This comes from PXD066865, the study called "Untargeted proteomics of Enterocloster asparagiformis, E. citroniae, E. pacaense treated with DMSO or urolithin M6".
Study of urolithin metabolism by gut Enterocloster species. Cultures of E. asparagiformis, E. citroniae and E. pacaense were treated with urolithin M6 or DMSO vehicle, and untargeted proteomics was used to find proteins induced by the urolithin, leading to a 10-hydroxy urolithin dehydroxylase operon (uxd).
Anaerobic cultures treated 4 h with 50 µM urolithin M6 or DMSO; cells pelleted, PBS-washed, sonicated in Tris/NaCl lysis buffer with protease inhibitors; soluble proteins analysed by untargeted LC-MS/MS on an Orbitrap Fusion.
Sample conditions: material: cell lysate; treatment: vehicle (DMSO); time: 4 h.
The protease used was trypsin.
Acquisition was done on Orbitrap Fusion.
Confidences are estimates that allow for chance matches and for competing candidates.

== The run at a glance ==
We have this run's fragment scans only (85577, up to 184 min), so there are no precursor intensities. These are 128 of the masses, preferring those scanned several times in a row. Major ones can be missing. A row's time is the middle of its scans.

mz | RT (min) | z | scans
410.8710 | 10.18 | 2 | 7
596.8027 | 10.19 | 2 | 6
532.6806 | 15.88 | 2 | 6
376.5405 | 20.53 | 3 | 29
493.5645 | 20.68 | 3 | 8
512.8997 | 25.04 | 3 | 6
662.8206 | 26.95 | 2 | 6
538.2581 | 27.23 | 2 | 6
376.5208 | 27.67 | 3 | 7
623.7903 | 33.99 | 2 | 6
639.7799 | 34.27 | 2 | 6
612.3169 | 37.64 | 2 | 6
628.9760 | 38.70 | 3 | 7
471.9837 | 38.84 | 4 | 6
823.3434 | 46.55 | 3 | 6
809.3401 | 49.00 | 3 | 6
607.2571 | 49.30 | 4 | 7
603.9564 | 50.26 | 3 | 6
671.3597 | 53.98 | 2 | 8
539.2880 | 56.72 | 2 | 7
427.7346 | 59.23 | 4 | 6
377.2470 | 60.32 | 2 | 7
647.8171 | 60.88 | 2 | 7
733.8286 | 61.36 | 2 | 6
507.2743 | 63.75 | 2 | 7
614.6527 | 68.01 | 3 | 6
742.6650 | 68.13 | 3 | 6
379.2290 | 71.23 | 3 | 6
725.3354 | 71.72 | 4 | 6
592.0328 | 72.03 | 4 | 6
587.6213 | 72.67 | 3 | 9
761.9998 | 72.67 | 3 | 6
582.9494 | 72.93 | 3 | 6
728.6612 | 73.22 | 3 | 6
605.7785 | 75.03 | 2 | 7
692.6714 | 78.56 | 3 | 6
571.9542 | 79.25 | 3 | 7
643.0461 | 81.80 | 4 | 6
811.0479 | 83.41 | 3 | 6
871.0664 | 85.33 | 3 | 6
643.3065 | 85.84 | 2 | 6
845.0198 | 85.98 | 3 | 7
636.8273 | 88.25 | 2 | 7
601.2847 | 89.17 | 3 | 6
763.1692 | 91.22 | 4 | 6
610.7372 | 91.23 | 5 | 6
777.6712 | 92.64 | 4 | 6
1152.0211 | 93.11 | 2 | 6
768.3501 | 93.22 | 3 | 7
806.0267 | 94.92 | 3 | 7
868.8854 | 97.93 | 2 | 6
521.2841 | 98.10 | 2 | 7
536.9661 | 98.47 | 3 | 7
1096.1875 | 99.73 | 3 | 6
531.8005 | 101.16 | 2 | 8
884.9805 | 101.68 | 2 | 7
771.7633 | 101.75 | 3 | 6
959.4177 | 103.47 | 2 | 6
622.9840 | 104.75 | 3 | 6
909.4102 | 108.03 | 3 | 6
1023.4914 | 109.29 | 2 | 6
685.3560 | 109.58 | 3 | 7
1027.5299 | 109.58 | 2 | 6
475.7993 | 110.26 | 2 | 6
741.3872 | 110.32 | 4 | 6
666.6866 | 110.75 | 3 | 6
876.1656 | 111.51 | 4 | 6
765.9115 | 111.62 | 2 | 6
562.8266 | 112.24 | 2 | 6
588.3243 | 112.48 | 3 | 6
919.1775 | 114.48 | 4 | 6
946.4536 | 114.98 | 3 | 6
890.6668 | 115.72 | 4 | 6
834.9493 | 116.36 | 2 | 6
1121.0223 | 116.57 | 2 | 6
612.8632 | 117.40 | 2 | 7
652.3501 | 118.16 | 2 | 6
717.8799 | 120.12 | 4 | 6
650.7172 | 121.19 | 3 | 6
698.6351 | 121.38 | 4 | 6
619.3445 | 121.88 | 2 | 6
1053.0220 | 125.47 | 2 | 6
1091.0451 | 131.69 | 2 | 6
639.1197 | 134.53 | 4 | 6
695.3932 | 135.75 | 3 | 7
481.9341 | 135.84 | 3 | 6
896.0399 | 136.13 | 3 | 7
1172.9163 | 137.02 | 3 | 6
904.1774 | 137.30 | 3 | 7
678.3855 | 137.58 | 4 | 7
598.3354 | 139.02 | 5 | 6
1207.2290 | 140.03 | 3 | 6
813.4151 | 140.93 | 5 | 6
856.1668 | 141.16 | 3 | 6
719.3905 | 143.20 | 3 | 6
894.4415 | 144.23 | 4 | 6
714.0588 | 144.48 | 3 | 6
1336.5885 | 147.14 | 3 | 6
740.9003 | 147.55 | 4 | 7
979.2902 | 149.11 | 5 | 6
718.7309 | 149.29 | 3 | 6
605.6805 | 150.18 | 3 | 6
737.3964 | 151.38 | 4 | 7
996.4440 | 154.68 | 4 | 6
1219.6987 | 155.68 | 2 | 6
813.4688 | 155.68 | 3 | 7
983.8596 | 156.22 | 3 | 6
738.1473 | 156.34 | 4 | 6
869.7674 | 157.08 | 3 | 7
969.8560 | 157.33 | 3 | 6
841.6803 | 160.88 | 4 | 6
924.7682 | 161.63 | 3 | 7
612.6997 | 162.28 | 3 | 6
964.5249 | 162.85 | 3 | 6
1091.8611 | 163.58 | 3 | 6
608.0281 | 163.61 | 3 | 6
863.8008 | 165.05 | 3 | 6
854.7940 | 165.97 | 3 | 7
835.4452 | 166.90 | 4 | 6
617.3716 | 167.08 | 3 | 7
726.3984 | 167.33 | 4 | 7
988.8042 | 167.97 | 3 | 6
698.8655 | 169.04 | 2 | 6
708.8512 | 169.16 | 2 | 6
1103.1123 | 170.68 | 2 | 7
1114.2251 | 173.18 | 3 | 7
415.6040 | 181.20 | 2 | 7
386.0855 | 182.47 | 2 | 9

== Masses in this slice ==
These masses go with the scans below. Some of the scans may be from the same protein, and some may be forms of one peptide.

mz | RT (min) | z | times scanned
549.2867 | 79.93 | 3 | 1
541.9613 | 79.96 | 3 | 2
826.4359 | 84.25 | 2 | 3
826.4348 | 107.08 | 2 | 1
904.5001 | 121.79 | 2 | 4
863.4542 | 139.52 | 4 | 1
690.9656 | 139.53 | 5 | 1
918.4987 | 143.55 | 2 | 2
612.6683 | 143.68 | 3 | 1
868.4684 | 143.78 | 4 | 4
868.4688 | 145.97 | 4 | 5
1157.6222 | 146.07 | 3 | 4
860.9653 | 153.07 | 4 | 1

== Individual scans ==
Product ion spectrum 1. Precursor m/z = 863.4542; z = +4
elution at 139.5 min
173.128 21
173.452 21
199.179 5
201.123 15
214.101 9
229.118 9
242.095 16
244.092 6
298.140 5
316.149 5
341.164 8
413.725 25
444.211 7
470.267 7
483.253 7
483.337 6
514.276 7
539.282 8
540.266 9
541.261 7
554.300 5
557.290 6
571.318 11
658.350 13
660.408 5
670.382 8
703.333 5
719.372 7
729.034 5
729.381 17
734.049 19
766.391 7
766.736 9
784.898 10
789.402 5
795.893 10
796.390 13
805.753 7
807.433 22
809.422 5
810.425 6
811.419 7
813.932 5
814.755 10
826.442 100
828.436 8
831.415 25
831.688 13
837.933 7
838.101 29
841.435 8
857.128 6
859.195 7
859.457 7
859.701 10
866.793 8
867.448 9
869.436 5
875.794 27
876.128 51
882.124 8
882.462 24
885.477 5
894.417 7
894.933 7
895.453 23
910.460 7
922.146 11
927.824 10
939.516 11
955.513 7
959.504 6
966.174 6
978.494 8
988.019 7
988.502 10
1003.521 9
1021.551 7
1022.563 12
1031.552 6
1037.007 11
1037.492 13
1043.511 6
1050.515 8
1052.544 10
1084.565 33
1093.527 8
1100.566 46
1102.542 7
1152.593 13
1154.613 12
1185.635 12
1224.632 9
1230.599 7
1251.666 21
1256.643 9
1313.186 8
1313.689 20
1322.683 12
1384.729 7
Candidate sequences:
1. SLDQLLHPTFVPEALKAGEVIGSALPASPGAAAGK with a calcium ion in place of two protons (+37.947 Da); the site is not settled: 0.90
Protein: Pyruvate, phosphate dikinase (ppdK, A0A3E2VQK9, Enterocloster citroniae)
Matched peaks:
* 826.442 = y(10)
* 876.128 = b(25)(3+) M+1
* 1100.566 = y(24)(2+)
* 838.101 = b(24)(3+)
* 875.794 = b(25)(3+)
* 831.415 = y(19)(2+)
* 413.725 = y(10)(2+)
* 882.462 = y(28)(3+) M+1
* 895.453 = y(20)(2+)
* 807.433 = b(7)
* 173.128 = a(2)
* 1251.666 = b(11)
* 1313.689 = y(28)-18(2+)
* 734.049 = y(24)(3+)
* 729.381 = y(9)
* 201.123 = b(2)
* 1152.593 = b(10)
* 658.350 = y(8)
* 796.390 = y(18)(2+) M+1
* 1154.613 = y(14)
* 1322.683 = y(28)(2+)
* 939.516 = y(11)
* 571.318 = y(7)
* 795.893 = y(18)(2+)
* 927.824 = y(29)(3+)
* 988.502 = b(9)-17
* 1256.643 = b(24)(2+)
* 229.118 = internal-LD
* 540.266 = b(5)-17
* 1313.186 = b(25)(2+)
* 882.124 = y(28)(3+)
* 539.282 = b(5)-18
* 670.382 = b(6)
* 859.195 = precursor-17(4+)
* 470.267 = y(11)(2+)
* 444.211 = b(4)
* 766.391 = b(21)(3+)
* 557.290 = b(5)
* 1043.511 = y(23)-17(2+)
* 244.092 = internal-DQ
* 316.149 = b(3)
* 298.140 = b(3)-18
* 554.300 = y(7)-17
* 809.422 = y(10)-17

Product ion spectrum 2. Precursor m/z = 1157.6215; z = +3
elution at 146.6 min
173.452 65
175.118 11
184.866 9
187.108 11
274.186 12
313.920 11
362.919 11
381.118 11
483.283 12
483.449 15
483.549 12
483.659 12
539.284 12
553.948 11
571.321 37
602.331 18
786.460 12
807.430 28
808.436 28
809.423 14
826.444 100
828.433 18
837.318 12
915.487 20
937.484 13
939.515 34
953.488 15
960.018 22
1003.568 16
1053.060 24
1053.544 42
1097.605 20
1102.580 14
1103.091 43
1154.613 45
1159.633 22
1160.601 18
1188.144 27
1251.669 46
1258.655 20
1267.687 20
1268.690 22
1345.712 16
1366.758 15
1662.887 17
Candidate sequences:
1. SLDQLLHPTFVPEALK(+58.01)AGEVIGSALPASPGAAAGK: 0.35
Protein: Pyruvate, phosphate dikinase (ppdK, A0A3E2VQK9, Enterocloster citroniae), if the peptide is right
Matched peaks:
* 826.444 = y(10)
* 1251.669 = b(11)
* 1154.613 = y(14)
* 1053.544 = y(23)-17(2+)
* 571.321 = y(7)
* 939.515 = y(11)
* 808.436 = y(10)-18
* 807.430 = b(7)
* 1053.060 = b(19)(2+)
* 960.018 = b(17)(2+)
* 1268.690 = y(15) M+1
* 1097.605 = y(13)
* 915.487 = b(16)-18(2+)
* 1267.687 = y(15)
* 1662.887 = b(34)(2+)
* 1366.758 = y(16)
* 1102.580 = b(20)(2+)
* 809.423 = y(10)-17
* 539.284 = b(5)-18
* 187.108 = y(2)-17

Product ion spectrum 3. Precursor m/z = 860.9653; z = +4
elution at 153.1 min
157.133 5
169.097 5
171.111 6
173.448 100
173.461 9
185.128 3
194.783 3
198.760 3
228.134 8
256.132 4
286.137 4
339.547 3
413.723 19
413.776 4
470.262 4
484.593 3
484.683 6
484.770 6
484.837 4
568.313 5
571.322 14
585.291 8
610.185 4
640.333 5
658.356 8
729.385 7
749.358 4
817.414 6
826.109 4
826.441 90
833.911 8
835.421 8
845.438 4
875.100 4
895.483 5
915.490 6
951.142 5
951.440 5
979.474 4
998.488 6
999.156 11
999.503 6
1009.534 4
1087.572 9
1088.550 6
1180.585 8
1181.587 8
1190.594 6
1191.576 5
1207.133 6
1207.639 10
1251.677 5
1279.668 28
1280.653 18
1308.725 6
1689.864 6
Candidate sequences:
1. S(+27.99)LDQLLHPTFVPEALKAGEVIGSALPASPGAAAGK: 0.20
2. (+27.99)-SLDQLLHPTFVPEALKAGEVIGSALPASPGAAAGK: 0.10
Protein: Pyruvate, phosphate dikinase (ppdK, A0A3E2VQK9, Enterocloster citroniae), if the peptide is right
Matched peaks, assuming the first:
* 826.441 = y(10)
* 1279.668 = b(11)
* 413.723 = y(10)(2+)
* 571.322 = y(7)
* 1207.639 = b(23)-17(2+)
* 1087.572 = b(20)(2+)
* 658.356 = y(8)
* 585.291 = b(5)
* 835.421 = b(7)
* 1181.587 = b(10) M+1
* 1180.585 = b(10)
* 729.385 = y(9)
* 1689.864 = b(15)
* 817.414 = b(7)-18
* 1207.133 = b(23)-18(2+)
* 171.111 = internal-IG
* 640.333 = b(11)(2+)
* 169.097 = internal-PA
* 1251.677 = b(24)(2+)
* 157.133 = internal-AL-28
* 845.438 = b(15)(2+)
* 286.137 = internal-GEV
* 470.262 = y(11)(2+)
* 185.128 = internal-AL

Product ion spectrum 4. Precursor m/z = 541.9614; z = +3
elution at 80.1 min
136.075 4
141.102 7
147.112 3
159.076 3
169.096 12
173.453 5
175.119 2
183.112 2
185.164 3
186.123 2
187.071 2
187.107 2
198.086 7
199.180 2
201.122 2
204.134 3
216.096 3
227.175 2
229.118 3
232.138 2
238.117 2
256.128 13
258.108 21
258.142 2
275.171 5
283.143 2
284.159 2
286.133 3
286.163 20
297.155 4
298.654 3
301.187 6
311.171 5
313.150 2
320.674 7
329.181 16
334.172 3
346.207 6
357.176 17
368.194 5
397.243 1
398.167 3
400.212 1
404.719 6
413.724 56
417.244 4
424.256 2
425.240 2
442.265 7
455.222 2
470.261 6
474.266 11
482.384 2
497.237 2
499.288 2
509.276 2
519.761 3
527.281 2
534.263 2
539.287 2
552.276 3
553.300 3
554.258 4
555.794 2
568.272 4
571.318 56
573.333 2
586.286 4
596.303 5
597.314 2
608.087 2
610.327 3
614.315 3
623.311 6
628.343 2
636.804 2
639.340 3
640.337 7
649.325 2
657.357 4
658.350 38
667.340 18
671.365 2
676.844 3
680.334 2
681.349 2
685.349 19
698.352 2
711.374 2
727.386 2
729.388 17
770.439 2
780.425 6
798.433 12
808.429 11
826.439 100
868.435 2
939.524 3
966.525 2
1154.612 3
Against scan 1, this peptide measures about 1826.93 Da lighter. Recurring here: scan 1's y(7), y(8), y(9), y(10), y(10)(2+), y(11) and y(14).
Candidate sequences:
1. AGEVIGSALPASPGAAAGK: 0.99
Protein: Pyruvate, phosphate dikinase (ppdK, A0A3E2VQK9, Enterocloster citroniae)
Matched peaks:
* 826.439 = y(10)
* 571.318 = y(7)
* 413.724 = y(10)(2+)
* 658.350 = y(8)
* 258.108 = b(3)
* 286.163 = y(7)(2+)
* 685.349 = b(8)
* 667.340 = b(8)-18
* 729.388 = y(9)
* 357.176 = b(4)
* 329.181 = y(4)-17
* 256.128 = internal-PAS
* 169.096 = internal-PA
* 798.433 = b(9)
* 808.429 = y(10)-18
* 474.266 = y(6)
* 198.086 = internal-GSA-18
* 442.265 = a(5)
* 640.337 = y(8)-18
* 141.102 = internal-PA-28
* 320.674 = y(8)-18(2+)
* 470.261 = b(5)
* 404.719 = y(10)-18(2+)
* 780.425 = b(9)-18
* 346.207 = y(4)
* 596.303 = b(7)-18
* 275.171 = y(3)
* 368.194 = internal-PGAAA
* 657.357 = a(8)
* 417.244 = y(5)
* 297.155 = internal-PGAA
* 939.524 = y(11)
* 147.112 = y(1)
* 159.076 = internal-SA
* 229.118 = internal-EV
* 204.134 = y(2)
* 216.096 = internal-GSA
* 1154.612 = y(14)
* 614.315 = b(7)
* 201.122 = internal-EV-28
* 187.071 = internal-GE
* 711.374 = y(9)-18
* 770.439 = a(9)
* 258.142 = y(3)-17
* 187.107 = y(2)-17
* 966.525 = b(11)
* 509.276 = b(6)-18
* 238.117 = internal-PAS-18
* 527.281 = b(6)
* 313.150 = internal-ASPG
* 499.288 = a(6)
* 186.123 = y(2)-18

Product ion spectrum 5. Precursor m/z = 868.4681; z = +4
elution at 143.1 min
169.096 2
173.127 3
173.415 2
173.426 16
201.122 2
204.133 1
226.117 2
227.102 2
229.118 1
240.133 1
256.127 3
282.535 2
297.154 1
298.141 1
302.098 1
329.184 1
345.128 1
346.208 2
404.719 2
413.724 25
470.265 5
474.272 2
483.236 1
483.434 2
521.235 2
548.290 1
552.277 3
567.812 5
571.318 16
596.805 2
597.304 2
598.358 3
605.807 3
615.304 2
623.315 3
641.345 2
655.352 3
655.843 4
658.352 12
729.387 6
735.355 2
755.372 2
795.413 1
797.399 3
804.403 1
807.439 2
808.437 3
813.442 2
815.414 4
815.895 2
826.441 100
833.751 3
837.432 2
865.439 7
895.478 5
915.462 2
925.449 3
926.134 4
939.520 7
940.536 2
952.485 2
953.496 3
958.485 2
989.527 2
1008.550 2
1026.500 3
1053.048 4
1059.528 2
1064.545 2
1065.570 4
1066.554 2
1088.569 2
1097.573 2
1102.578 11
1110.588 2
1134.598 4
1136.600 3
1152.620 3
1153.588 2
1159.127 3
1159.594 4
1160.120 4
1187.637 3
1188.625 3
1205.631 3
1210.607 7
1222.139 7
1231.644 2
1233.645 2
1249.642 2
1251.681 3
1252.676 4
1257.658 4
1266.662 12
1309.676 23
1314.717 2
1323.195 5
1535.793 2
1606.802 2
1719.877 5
Candidate sequences: no reliable match

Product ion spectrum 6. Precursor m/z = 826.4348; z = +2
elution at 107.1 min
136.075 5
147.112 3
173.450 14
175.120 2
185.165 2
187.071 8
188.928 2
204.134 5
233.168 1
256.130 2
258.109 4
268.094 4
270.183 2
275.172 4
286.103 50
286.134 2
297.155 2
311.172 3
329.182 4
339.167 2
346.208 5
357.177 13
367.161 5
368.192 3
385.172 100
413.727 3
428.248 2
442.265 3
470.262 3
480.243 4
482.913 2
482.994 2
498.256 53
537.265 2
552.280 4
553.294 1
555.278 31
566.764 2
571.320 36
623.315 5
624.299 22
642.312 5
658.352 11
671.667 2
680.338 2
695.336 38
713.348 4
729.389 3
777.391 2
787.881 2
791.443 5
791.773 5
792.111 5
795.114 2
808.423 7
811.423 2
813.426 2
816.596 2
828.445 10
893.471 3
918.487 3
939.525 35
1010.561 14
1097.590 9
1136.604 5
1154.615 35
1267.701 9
Relative to scan 4, the neutral mass is about 27.99 Da heavier. Shared peaks include that scan's y(3), y(4), y(7), y(8), y(9), y(10)(2+), y(11) and y(14). Shifted by that mass: that scan's b(3) to 286.103, b(4) to 385.172, b(5) to 498.256, b(6) to 555.278, b(7) to 642.312.
Candidate sequences:
1. (+27.99)-AGEVIGSALPASPGAAAGK: 0.90
Protein: Pyruvate, phosphate dikinase (ppdK, A0A3E2VQK9, Enterocloster citroniae)
Matched peaks:
* 385.172 = b(4)
* 498.256 = b(5)
* 286.103 = b(3)
* 695.336 = b(8)-18
* 571.320 = y(7)
* 939.525 = y(11)
* 1154.615 = y(14)
* 555.278 = b(6)
* 624.299 = b(7)-18
* 1010.561 = y(12)
* 357.177 = a(4)
* 658.352 = y(8)
* 1267.701 = y(15)
* 1097.590 = y(13)
* 187.071 = internal-GE
* 808.423 = b(9)-18
* 346.208 = y(4)
* 642.312 = b(7)
* 204.134 = y(2)
* 367.161 = b(4)-18
* 1136.604 = y(14)-18
* 258.109 = a(3)
* 713.348 = b(8)
* 268.094 = b(3)-18
* 480.243 = b(5)-18
* 275.172 = y(3)
* 329.182 = y(4)-17
* 729.389 = y(9)
* 147.112 = y(1)
* 470.262 = y(11)(2+)
* 413.727 = y(10)(2+)
* 368.192 = internal-PGAAA
* 537.265 = b(6)-18
* 297.155 = internal-PGAA
* 256.130 = internal-PAS
* 270.183 = internal-VIG

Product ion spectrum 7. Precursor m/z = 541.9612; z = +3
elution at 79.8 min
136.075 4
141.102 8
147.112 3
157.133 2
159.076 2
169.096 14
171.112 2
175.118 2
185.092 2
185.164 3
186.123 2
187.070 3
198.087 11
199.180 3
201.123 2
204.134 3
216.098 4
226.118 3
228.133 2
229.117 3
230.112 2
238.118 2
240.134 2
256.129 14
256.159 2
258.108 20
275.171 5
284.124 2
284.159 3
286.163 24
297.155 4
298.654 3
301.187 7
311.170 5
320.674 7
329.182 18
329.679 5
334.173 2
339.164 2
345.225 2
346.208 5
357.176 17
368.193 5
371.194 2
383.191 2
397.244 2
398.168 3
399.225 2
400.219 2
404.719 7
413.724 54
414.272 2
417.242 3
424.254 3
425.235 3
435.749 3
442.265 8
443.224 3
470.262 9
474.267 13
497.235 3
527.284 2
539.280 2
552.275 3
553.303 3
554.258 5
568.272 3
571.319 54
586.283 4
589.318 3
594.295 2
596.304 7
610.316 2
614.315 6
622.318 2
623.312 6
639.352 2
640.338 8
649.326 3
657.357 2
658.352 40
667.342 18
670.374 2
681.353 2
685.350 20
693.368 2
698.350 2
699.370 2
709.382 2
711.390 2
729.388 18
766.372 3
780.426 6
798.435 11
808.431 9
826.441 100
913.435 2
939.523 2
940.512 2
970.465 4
Same precursor as scan 4 and at about the same time. Recurring here: scan 4's y(6), y(7), y(7)(2+), y(8), y(9), y(10), y(10)(2+) and y(11).
Candidate sequences:
1. AGEVIGSALPASPGAAAGK: 0.99
Protein: Pyruvate, phosphate dikinase (ppdK, A0A3E2VQK9, Enterocloster citroniae)
Matched peaks:
* 826.441 = y(10)
* 571.319 = y(7)
* 413.724 = y(10)(2+)
* 658.352 = y(8)
* 286.163 = y(7)(2+)
* 258.108 = b(3)
* 685.350 = b(8)
* 729.388 = y(9)
* 667.342 = b(8)-18
* 329.182 = y(4)-17
* 357.176 = b(4)
* 169.096 = internal-PA
* 256.129 = internal-PAS
* 474.267 = y(6)
* 798.435 = b(9)
* 198.087 = internal-GSA-18
* 470.262 = b(5)
* 808.431 = y(10)-18
* 442.265 = a(5)
* 141.102 = internal-PA-28
* 640.338 = y(8)-18
* 404.719 = y(10)-18(2+)
* 320.674 = y(8)-18(2+)
* 596.304 = b(7)-18
* 780.426 = b(9)-18
* 614.315 = b(7)
* 346.208 = y(4)
* 275.171 = y(3)
* 329.679 = y(8)(2+)
* 368.193 = internal-PGAAA
* 216.098 = internal-GSA
* 297.155 = internal-PGAA
* 229.117 = internal-EV
* 226.118 = internal-PGA
* 187.070 = internal-GE
* 147.112 = y(1)
* 417.242 = y(5)
* 204.134 = y(2)
* 939.523 = y(11)
* 230.112 = a(3)
* 657.357 = a(8)
* 185.092 = internal-SP
* 400.219 = y(5)-17
* 201.123 = internal-EV-28
* 399.225 = internal-GEVI
* 159.076 = internal-SA
* 339.164 = b(4)-18
* 238.118 = internal-PAS-18
* 186.123 = y(2)-18
* 171.112 = internal-IG
* 527.284 = b(6)

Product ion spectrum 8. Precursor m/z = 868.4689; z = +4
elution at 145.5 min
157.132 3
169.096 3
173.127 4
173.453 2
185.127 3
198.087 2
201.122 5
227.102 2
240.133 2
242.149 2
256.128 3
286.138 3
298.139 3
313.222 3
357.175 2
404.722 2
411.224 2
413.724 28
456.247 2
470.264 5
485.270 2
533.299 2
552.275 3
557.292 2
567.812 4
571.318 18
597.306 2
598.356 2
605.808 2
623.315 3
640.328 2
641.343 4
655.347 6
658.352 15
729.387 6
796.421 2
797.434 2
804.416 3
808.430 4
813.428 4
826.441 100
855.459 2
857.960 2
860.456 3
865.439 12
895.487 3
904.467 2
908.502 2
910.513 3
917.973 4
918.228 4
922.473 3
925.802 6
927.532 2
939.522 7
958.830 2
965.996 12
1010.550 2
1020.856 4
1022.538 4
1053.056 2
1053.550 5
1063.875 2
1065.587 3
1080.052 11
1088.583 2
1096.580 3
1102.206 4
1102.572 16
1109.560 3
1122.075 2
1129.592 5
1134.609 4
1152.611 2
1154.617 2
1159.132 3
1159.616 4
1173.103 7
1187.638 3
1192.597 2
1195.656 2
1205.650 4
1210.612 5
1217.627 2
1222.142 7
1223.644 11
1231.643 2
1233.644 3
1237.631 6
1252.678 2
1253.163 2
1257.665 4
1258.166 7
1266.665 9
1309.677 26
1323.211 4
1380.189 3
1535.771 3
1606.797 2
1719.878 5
Candidate sequences: no confident match

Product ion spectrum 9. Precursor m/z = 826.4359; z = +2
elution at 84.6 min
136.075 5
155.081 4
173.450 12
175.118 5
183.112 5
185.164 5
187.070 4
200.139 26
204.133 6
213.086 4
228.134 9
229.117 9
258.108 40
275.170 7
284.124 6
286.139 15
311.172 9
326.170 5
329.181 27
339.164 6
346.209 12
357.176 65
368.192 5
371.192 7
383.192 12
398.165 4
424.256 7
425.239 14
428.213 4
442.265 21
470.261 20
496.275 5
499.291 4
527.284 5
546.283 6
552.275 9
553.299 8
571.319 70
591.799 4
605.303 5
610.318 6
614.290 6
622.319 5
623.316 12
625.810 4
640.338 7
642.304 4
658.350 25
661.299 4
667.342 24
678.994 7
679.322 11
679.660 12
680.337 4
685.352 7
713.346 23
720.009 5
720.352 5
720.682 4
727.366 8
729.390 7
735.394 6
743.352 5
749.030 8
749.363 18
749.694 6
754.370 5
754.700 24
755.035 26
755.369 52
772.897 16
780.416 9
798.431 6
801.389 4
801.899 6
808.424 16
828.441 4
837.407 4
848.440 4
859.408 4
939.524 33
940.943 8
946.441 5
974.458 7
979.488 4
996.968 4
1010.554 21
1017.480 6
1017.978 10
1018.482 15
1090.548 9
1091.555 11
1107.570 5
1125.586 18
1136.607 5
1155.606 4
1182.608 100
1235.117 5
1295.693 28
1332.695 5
Same precursor as scan 6, but 22 min earlier. A modification may sit on another residue here, which would move the fragments between the two sites. Recurring here: scan 6's y(2), y(3), y(4), y(7), y(8), y(9), y(11) and y(12).
Candidate sequences:
1. AGEVIGS(+27.99)ALPASPGAAAGK: 0.90
Protein: Pyruvate, phosphate dikinase (ppdK, A0A3E2VQK9, Enterocloster citroniae)
Matched peaks:
* 1182.608 = y(14)
* 571.319 = y(7)
* 357.176 = b(4)
* 258.108 = b(3)
* 939.524 = y(11)
* 1295.693 = y(15)
* 329.181 = y(4)-17
* 658.350 = y(8)
* 713.346 = b(8)
* 1010.554 = y(12)
* 442.265 = a(5)
* 470.261 = b(5)
* 1125.586 = y(13)
* 808.424 = b(9)-18
* 286.139 = internal-GEV
* 346.209 = y(4)
* 229.117 = internal-EV
* 275.170 = y(3)
* 729.390 = y(9)
* 685.352 = a(8)
* 640.338 = y(8)-18
* 339.164 = b(4)-18
* 204.133 = y(2)
* 368.192 = internal-PGAAA
* 527.284 = b(6)
* 1107.570 = y(13)-18
* 155.081 = internal-PG
* 642.304 = b(7)
* 187.070 = internal-GE

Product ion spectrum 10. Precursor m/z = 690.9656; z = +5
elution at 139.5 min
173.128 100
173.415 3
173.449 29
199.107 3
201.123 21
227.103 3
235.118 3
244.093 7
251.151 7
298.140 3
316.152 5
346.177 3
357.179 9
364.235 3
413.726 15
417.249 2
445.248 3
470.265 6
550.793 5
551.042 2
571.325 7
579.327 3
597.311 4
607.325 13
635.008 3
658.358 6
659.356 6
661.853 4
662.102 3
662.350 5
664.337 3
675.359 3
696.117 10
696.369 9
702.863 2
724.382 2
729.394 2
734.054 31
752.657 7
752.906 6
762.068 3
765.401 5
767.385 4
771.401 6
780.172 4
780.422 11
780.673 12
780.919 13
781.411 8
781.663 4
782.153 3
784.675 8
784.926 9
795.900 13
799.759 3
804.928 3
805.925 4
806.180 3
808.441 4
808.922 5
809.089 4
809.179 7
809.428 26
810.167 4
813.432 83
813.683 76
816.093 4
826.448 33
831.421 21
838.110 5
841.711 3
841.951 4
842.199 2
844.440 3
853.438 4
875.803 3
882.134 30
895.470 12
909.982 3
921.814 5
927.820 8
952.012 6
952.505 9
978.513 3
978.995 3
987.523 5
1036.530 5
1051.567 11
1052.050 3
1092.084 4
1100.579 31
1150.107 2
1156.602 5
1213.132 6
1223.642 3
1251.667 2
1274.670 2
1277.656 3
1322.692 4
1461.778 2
The same neutral mass as scan 1, at another charge and at about the same time. A modification may sit on another residue here, which would move the fragments between the two sites. Recurring here: that scan's y(18)(2+), y(19)(2+), y(20)(2+), y(24)(2+), y(24)(3+), y(28)(2+), y(28)(3+) and y(29)(3+).
Candidate sequences:
1. SLDQLLHPTFVPEALKAGEVIGSALPASPGAAAGK with a potassium ion in place of a proton (+37.956 Da) (unlocalised): 0.90
Protein: Pyruvate, phosphate dikinase (ppdK, A0A3E2VQK9, Enterocloster citroniae)
Matched peaks:
* 173.128 = a(2)
* 826.448 = y(10)
* 734.054 = y(24)(3+)
* 1100.579 = y(24)(2+)
* 882.134 = y(28)(3+)
* 809.428 = y(10)-17
* 201.123 = b(2)
* 831.421 = y(19)(2+)
* 413.726 = y(10)(2+)
* 795.900 = y(18)(2+)
* 895.470 = y(20)(2+)
* 357.179 = internal-LDQ
* 927.820 = y(29)(3+)
* 244.093 = internal-DQ
* 251.151 = internal-LH
* 571.325 = y(7)
* 952.012 = y(21)(2+)
* 470.265 = y(11)(2+)
* 658.358 = y(8)
* 316.152 = b(3)
* 987.523 = y(22)(2+)
* 838.110 = b(24)(3+)
* 816.093 = y(26)(3+)
* 767.385 = y(17)(2+)
* 597.311 = y(20)(3+)
* 808.441 = y(10)-18
* 1322.692 = y(28)(2+)
* 978.513 = y(22)-18(2+)
* 445.248 = internal-PTFV
* 364.235 = internal-LLH
* 298.140 = b(3)-18
* 346.177 = internal-PTF
* 227.103 = internal-PE
* 199.107 = internal-PT
* 1223.642 = y(26)(2+)
* 635.008 = y(21)(3+)
* 1052.050 = y(23)(2+)
* 235.118 = internal-HP
* 875.803 = b(25)(3+)
* 729.394 = y(9)
* 417.249 = y(5)
* 1150.107 = y(25)(2+)
* 1251.667 = b(11)

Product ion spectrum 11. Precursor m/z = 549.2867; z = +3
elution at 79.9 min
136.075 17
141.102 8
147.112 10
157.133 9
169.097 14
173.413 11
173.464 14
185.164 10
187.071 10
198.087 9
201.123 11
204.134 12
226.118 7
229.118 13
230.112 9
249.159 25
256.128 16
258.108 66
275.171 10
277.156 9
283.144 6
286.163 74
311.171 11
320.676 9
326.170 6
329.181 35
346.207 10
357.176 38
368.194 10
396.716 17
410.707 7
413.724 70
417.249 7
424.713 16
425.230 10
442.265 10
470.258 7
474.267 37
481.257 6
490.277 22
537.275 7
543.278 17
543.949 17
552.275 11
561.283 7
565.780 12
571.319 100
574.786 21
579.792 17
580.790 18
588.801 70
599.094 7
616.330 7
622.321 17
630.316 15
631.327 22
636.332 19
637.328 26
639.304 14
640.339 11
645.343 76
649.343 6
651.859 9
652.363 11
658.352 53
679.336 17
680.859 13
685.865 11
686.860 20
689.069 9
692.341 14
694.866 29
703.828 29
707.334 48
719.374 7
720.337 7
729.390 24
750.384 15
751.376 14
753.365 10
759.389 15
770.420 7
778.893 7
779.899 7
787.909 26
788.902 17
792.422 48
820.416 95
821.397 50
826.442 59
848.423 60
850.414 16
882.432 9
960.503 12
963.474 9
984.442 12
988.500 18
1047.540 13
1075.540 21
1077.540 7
Candidate sequences: no reliable match

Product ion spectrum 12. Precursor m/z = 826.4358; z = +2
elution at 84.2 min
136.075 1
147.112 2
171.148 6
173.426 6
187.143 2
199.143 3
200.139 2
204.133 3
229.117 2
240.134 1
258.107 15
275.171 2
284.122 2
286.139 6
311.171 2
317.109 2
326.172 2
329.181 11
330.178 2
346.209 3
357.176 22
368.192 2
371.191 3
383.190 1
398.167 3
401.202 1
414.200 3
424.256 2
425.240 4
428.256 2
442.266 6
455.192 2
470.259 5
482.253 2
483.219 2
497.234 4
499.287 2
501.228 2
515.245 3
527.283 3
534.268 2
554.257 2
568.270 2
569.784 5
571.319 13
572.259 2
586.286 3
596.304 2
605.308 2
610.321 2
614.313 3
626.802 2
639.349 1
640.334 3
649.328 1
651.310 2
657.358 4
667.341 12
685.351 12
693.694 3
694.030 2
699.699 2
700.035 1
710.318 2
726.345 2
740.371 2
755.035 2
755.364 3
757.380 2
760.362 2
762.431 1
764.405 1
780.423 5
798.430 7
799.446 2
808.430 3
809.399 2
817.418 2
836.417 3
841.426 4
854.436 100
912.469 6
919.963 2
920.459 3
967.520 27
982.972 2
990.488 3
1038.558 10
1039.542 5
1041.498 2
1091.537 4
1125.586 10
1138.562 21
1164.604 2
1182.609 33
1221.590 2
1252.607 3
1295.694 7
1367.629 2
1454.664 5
Same precursor as scan 9 and at about the same time. A modification may sit on another residue here, which would move the fragments between the two sites. Recurring here: that scan's b(6), y(2), y(3), y(4), y(7), y(13), y(14) and y(15).
Candidate sequences:
1. AGEVIGSALPAS(+27.99)PGAAAGK: 0.85
Protein: Pyruvate, phosphate dikinase (ppdK, A0A3E2VQK9, Enterocloster citroniae)
Matched peaks:
* 854.436 = y(10)
* 1182.609 = y(14)
* 967.520 = y(11)
* 357.176 = b(4)
* 258.107 = b(3)
* 571.319 = y(7)
* 685.351 = b(8)
* 667.341 = b(8)-18
* 329.181 = y(4)-17
* 1038.558 = y(12)
* 1125.586 = y(13)
* 1295.694 = y(15)
* 798.430 = b(9)
* 442.266 = a(5)
* 286.139 = internal-GEV
* 470.259 = b(5)
* 780.423 = b(9)-18
* 657.358 = a(8)
* 836.417 = y(10)-18
* 204.133 = y(2)
* 346.209 = y(4)
* 527.283 = b(6)
* 614.313 = b(7)
* 229.117 = internal-EV
* 1164.604 = y(14)-18
* 596.304 = b(7)-18
* 757.380 = y(9)
* 368.192 = internal-PGAAA
* 275.171 = y(3)
* 499.287 = a(6)
* 284.122 = internal-PAS(+27.99)
* 147.112 = y(1)
* 639.349 = y(15)-18(2+)

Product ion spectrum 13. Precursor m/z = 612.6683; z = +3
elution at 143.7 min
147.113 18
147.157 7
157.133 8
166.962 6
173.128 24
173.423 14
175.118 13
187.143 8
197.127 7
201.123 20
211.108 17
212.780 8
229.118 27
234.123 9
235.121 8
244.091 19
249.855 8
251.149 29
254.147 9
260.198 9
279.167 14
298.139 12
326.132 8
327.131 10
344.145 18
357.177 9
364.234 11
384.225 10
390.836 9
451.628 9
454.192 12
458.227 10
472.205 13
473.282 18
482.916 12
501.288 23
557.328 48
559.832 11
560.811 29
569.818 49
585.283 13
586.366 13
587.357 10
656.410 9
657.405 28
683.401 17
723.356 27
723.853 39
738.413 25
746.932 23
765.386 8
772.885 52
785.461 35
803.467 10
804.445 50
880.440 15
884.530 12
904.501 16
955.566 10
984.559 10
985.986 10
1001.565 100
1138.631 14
Candidate sequences:
1. (+27.99)-SLDQLLHPTFVPEALK: 0.45
2. S(+27.99)LDQLLHPTFVPEALK: 0.40
Protein: Pyruvate, phosphate dikinase (ppdK, A0A3E2VQK9, Enterocloster citroniae)
Matched peaks, assuming the first:
* 1001.565 = y(9)
* 804.445 = y(14)(2+)
* 569.818 = y(10)(2+)
* 557.328 = y(5)
* 785.461 = y(7)-18
* 251.149 = internal-LH
* 560.811 = y(10)-18(2+)
* 229.118 = b(2)
* 738.413 = y(13)-17(2+)
* 746.932 = y(13)(2+)
* 501.288 = y(9)(2+)
* 201.123 = a(2)
* 244.091 = internal-DQ
* 147.113 = y(1)
* 344.145 = b(3)
* 211.108 = b(2)-18
* 1138.631 = y(10)
* 279.167 = y(5)(2+)
* 585.283 = b(5)
* 472.205 = b(4)
* 298.139 = internal-PEA
* 454.192 = b(4)-18
* 364.234 = internal-LLH
* 803.467 = y(7)
* 458.227 = b(8)-17(2+)
* 357.177 = internal-LDQ
* 260.198 = y(2)
* 326.132 = b(3)-18
* 235.121 = internal-HP
* 197.127 = internal-VP

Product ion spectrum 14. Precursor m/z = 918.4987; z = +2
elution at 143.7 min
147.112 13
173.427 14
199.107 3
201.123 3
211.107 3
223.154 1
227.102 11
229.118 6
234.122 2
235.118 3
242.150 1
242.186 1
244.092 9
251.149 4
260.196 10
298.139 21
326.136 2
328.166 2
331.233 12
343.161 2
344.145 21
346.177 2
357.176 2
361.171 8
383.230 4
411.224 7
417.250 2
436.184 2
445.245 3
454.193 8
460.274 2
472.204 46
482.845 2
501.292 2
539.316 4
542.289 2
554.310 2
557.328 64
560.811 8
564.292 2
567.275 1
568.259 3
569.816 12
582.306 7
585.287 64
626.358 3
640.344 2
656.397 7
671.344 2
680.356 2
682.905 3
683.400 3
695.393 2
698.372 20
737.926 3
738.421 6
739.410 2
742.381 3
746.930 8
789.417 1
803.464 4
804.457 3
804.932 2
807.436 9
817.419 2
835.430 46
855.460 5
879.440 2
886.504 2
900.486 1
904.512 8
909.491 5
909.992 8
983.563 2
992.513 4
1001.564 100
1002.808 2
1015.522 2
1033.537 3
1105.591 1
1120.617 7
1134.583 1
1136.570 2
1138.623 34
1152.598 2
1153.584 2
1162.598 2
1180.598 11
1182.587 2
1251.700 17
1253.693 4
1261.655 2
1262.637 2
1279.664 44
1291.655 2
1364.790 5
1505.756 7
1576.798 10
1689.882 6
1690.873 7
Candidate sequences:
1. (+27.99)-SLDQLLHPTFVPEALK: 0.60
2. S(+27.99)LDQLLHPTFVPEALK: 0.30
Protein: Pyruvate, phosphate dikinase (ppdK, A0A3E2VQK9, Enterocloster citroniae)
Matched peaks, assuming the first:
* 1001.564 = y(9)
* 585.287 = b(5)
* 557.328 = y(5)
* 835.430 = b(7)
* 472.204 = b(4)
* 1279.664 = b(11)
* 1138.623 = y(10)
* 344.145 = b(3)
* 298.139 = internal-PEA
* 698.372 = b(6)
* 1251.700 = y(11)
* 147.112 = y(1)
* 569.816 = y(10)(2+)
* 331.233 = y(3)
* 1180.598 = b(10)
* 227.102 = internal-PE
* 260.196 = y(2)
* 1576.798 = b(14)
* 244.092 = internal-DQ
* 807.436 = a(7)
* 454.193 = b(4)-18
* 904.512 = y(8)
* 746.930 = y(13)(2+)
* 560.811 = y(10)-18(2+)
* 909.992 = precursor-17(2+)
* 411.224 = internal-PEAL
* 656.397 = y(6)
* 1505.756 = b(13)
* 1690.873 = b(15) M+1
* 1120.617 = y(10)-18
* 1689.882 = b(15)
* 738.421 = y(13)-17(2+)
* 229.118 = b(2)
* 909.491 = precursor-18(2+)
* 1364.790 = y(12)
* 251.149 = internal-LH
* 803.464 = y(7)
* 539.316 = y(5)-18
* 201.123 = a(2)
* 568.259 = b(5)-17
* 737.926 = y(13)-18(2+)
* 235.118 = internal-HP
* 626.358 = y(11)(2+)
* 1033.537 = b(9)
* 199.107 = internal-PT
* 445.245 = internal-PTFV
* 211.107 = b(2)-18
* 682.905 = y(12)(2+)
* 346.177 = internal-PTF
* 983.563 = y(9)-18
* 1152.598 = a(10)
* 1261.655 = b(11)-18
* 680.356 = b(6)-18
* 326.136 = b(3)-18
* 817.419 = b(7)-18
* 886.504 = y(8)-18
* 357.176 = internal-LDQ
* 1262.637 = b(11)-17
* 460.274 = y(4)
* 1015.522 = b(9)-18
* 328.166 = internal-PTF-18
* 567.275 = b(5)-18
* 242.186 = y(2)-18
* 223.154 = internal-LH-28
* 242.150 = internal-QL

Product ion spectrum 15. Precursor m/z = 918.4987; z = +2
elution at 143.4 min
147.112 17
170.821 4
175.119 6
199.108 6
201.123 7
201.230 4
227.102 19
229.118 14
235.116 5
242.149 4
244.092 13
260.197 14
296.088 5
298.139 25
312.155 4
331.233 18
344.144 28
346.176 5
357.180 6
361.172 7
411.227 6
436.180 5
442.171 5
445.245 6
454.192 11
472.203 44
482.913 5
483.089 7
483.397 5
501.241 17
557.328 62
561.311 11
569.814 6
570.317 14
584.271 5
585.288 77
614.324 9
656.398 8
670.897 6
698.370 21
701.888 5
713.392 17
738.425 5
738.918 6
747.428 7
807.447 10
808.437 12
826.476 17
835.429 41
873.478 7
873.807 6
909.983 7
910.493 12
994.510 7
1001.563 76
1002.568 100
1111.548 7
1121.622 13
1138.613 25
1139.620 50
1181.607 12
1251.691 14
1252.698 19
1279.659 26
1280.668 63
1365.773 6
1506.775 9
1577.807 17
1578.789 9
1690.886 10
Candidate sequences:
1. (+27.99)-SLDQLLHPTFVPEALK: 0.85
Protein: Pyruvate, phosphate dikinase (ppdK, A0A3E2VQK9, Enterocloster citroniae)
Matched peaks:
* 585.288 = b(5)
* 1001.563 = y(9)
* 557.328 = y(5)
* 472.203 = b(4)
* 835.429 = b(7)
* 344.144 = b(3)
* 1279.659 = b(11)
* 1138.613 = y(10)
* 298.139 = internal-PEA
* 698.370 = b(6)
* 227.102 = internal-PE
* 331.233 = y(3)
* 147.112 = y(1)
* 229.118 = b(2)
* 260.197 = y(2)
* 244.092 = internal-DQ
* 454.192 = b(4)-18
* 656.398 = y(6)
* 909.983 = precursor-17(2+)
* 201.123 = a(2)
* 199.108 = internal-PT
* 569.814 = y(10)(2+)
* 445.245 = internal-PTFV
* 235.116 = internal-HP
* 346.176 = internal-PTF
* 242.149 = internal-QL

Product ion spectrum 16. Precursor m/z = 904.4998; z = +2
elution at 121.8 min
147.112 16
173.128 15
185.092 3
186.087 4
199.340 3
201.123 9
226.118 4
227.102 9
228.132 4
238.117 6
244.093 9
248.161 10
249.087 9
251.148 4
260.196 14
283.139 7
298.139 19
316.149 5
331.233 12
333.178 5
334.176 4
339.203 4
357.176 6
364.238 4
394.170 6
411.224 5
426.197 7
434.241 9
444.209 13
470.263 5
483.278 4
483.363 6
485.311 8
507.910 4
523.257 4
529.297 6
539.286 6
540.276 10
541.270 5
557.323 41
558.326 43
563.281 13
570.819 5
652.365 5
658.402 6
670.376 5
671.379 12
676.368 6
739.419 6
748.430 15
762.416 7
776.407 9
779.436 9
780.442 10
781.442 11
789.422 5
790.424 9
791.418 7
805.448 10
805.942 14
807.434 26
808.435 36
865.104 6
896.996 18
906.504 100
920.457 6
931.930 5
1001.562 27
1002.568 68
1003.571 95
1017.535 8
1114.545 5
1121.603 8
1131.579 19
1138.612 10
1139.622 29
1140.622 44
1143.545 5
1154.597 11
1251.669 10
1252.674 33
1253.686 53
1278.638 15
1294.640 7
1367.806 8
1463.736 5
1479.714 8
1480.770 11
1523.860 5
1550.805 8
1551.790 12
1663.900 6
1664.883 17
Relative to scan 15, the neutral mass is about 28.00 Da lighter. Shared peaks include that scan's y(1), y(2), y(3), y(5), y(9) and y(10). Shifted by that mass: scan 15's b(2) to 201.123, b(3) to 316.149, b(4) to 444.209, b(6) to 670.376, b(7) to 807.434.
Candidate sequences:
1. SLDQLLHPTFVPEALK: 0.99
Protein: Pyruvate, phosphate dikinase (ppdK, A0A3E2VQK9, Enterocloster citroniae)
Matched peaks:
* 557.323 = y(5)
* 1001.562 = y(9)
* 807.434 = b(7)
* 298.139 = b(3)-18
* 147.112 = y(1)
* 173.128 = a(2)
* 260.196 = y(2)
* 444.209 = b(4)
* 331.233 = y(3)
* 1251.669 = b(11)
* 1138.612 = y(10)
* 779.436 = a(7)
* 201.123 = b(2)
* 1121.603 = y(10)-17
* 426.197 = b(4)-18
* 357.176 = internal-LDQ
* 539.286 = b(5)-18
* 411.224 = internal-PEAL
* 670.376 = b(6)
* 316.149 = b(3)
* 652.365 = b(6)-18
* 470.263 = internal-LDQL
* 789.422 = b(7)-18

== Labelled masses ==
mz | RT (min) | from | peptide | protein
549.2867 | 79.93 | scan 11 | unassigned | -
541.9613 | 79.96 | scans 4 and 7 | AGEVIGSALPASPGAAAGK | ppdK
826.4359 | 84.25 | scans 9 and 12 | AGEVIGS(+27.99)ALPASPGAAAGK | ppdK
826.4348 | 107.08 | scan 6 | (+27.99)-AGEVIGSALPASPGAAAGK | ppdK
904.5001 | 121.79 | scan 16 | SLDQLLHPTFVPEALK | ppdK
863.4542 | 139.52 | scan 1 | SLDQLLHPTFVPEALKAGEVIGSALPASPGAAAGK, carrying a calcium ion in place of two protons (+37.947 Da) at an undetermined site | ppdK
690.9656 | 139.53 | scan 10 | SLDQLLHPTFVPEALKAGEVIGSALPASPGAAAGK with a potassium ion in place of a proton (+37.956 Da); the site is not settled | ppdK
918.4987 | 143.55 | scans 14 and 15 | (+27.99)-SLDQLLHPTFVPEALK | ppdK
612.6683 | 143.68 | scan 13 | (+27.99)-SLDQLLHPTFVPEALK (site uncertain) | ppdK
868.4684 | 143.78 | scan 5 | unassigned | -
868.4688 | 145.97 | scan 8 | unassigned | -
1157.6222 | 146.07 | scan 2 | SLDQLLHPTFVPEALK(+58.01)AGEVIGSALPASPGAAAGK (only a guess) | ppdK, if the peptide is right
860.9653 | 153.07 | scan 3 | S(+27.99)LDQLLHPTFVPEALKAGEVIGSALPASPGAAAGK (only a guess) | ppdK, if the peptide is right

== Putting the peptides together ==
- Scans 1, 4, 6, 7, 9, 10, 12, 13, 14, 15 and 16: 3 peptides of Pyruvate, phosphate dikinase (ppdK, A0A3E2VQK9, Enterocloster citroniae). These scans cover residues 372-406 of its 876 residues. Scans 2 and 3 may belong here too.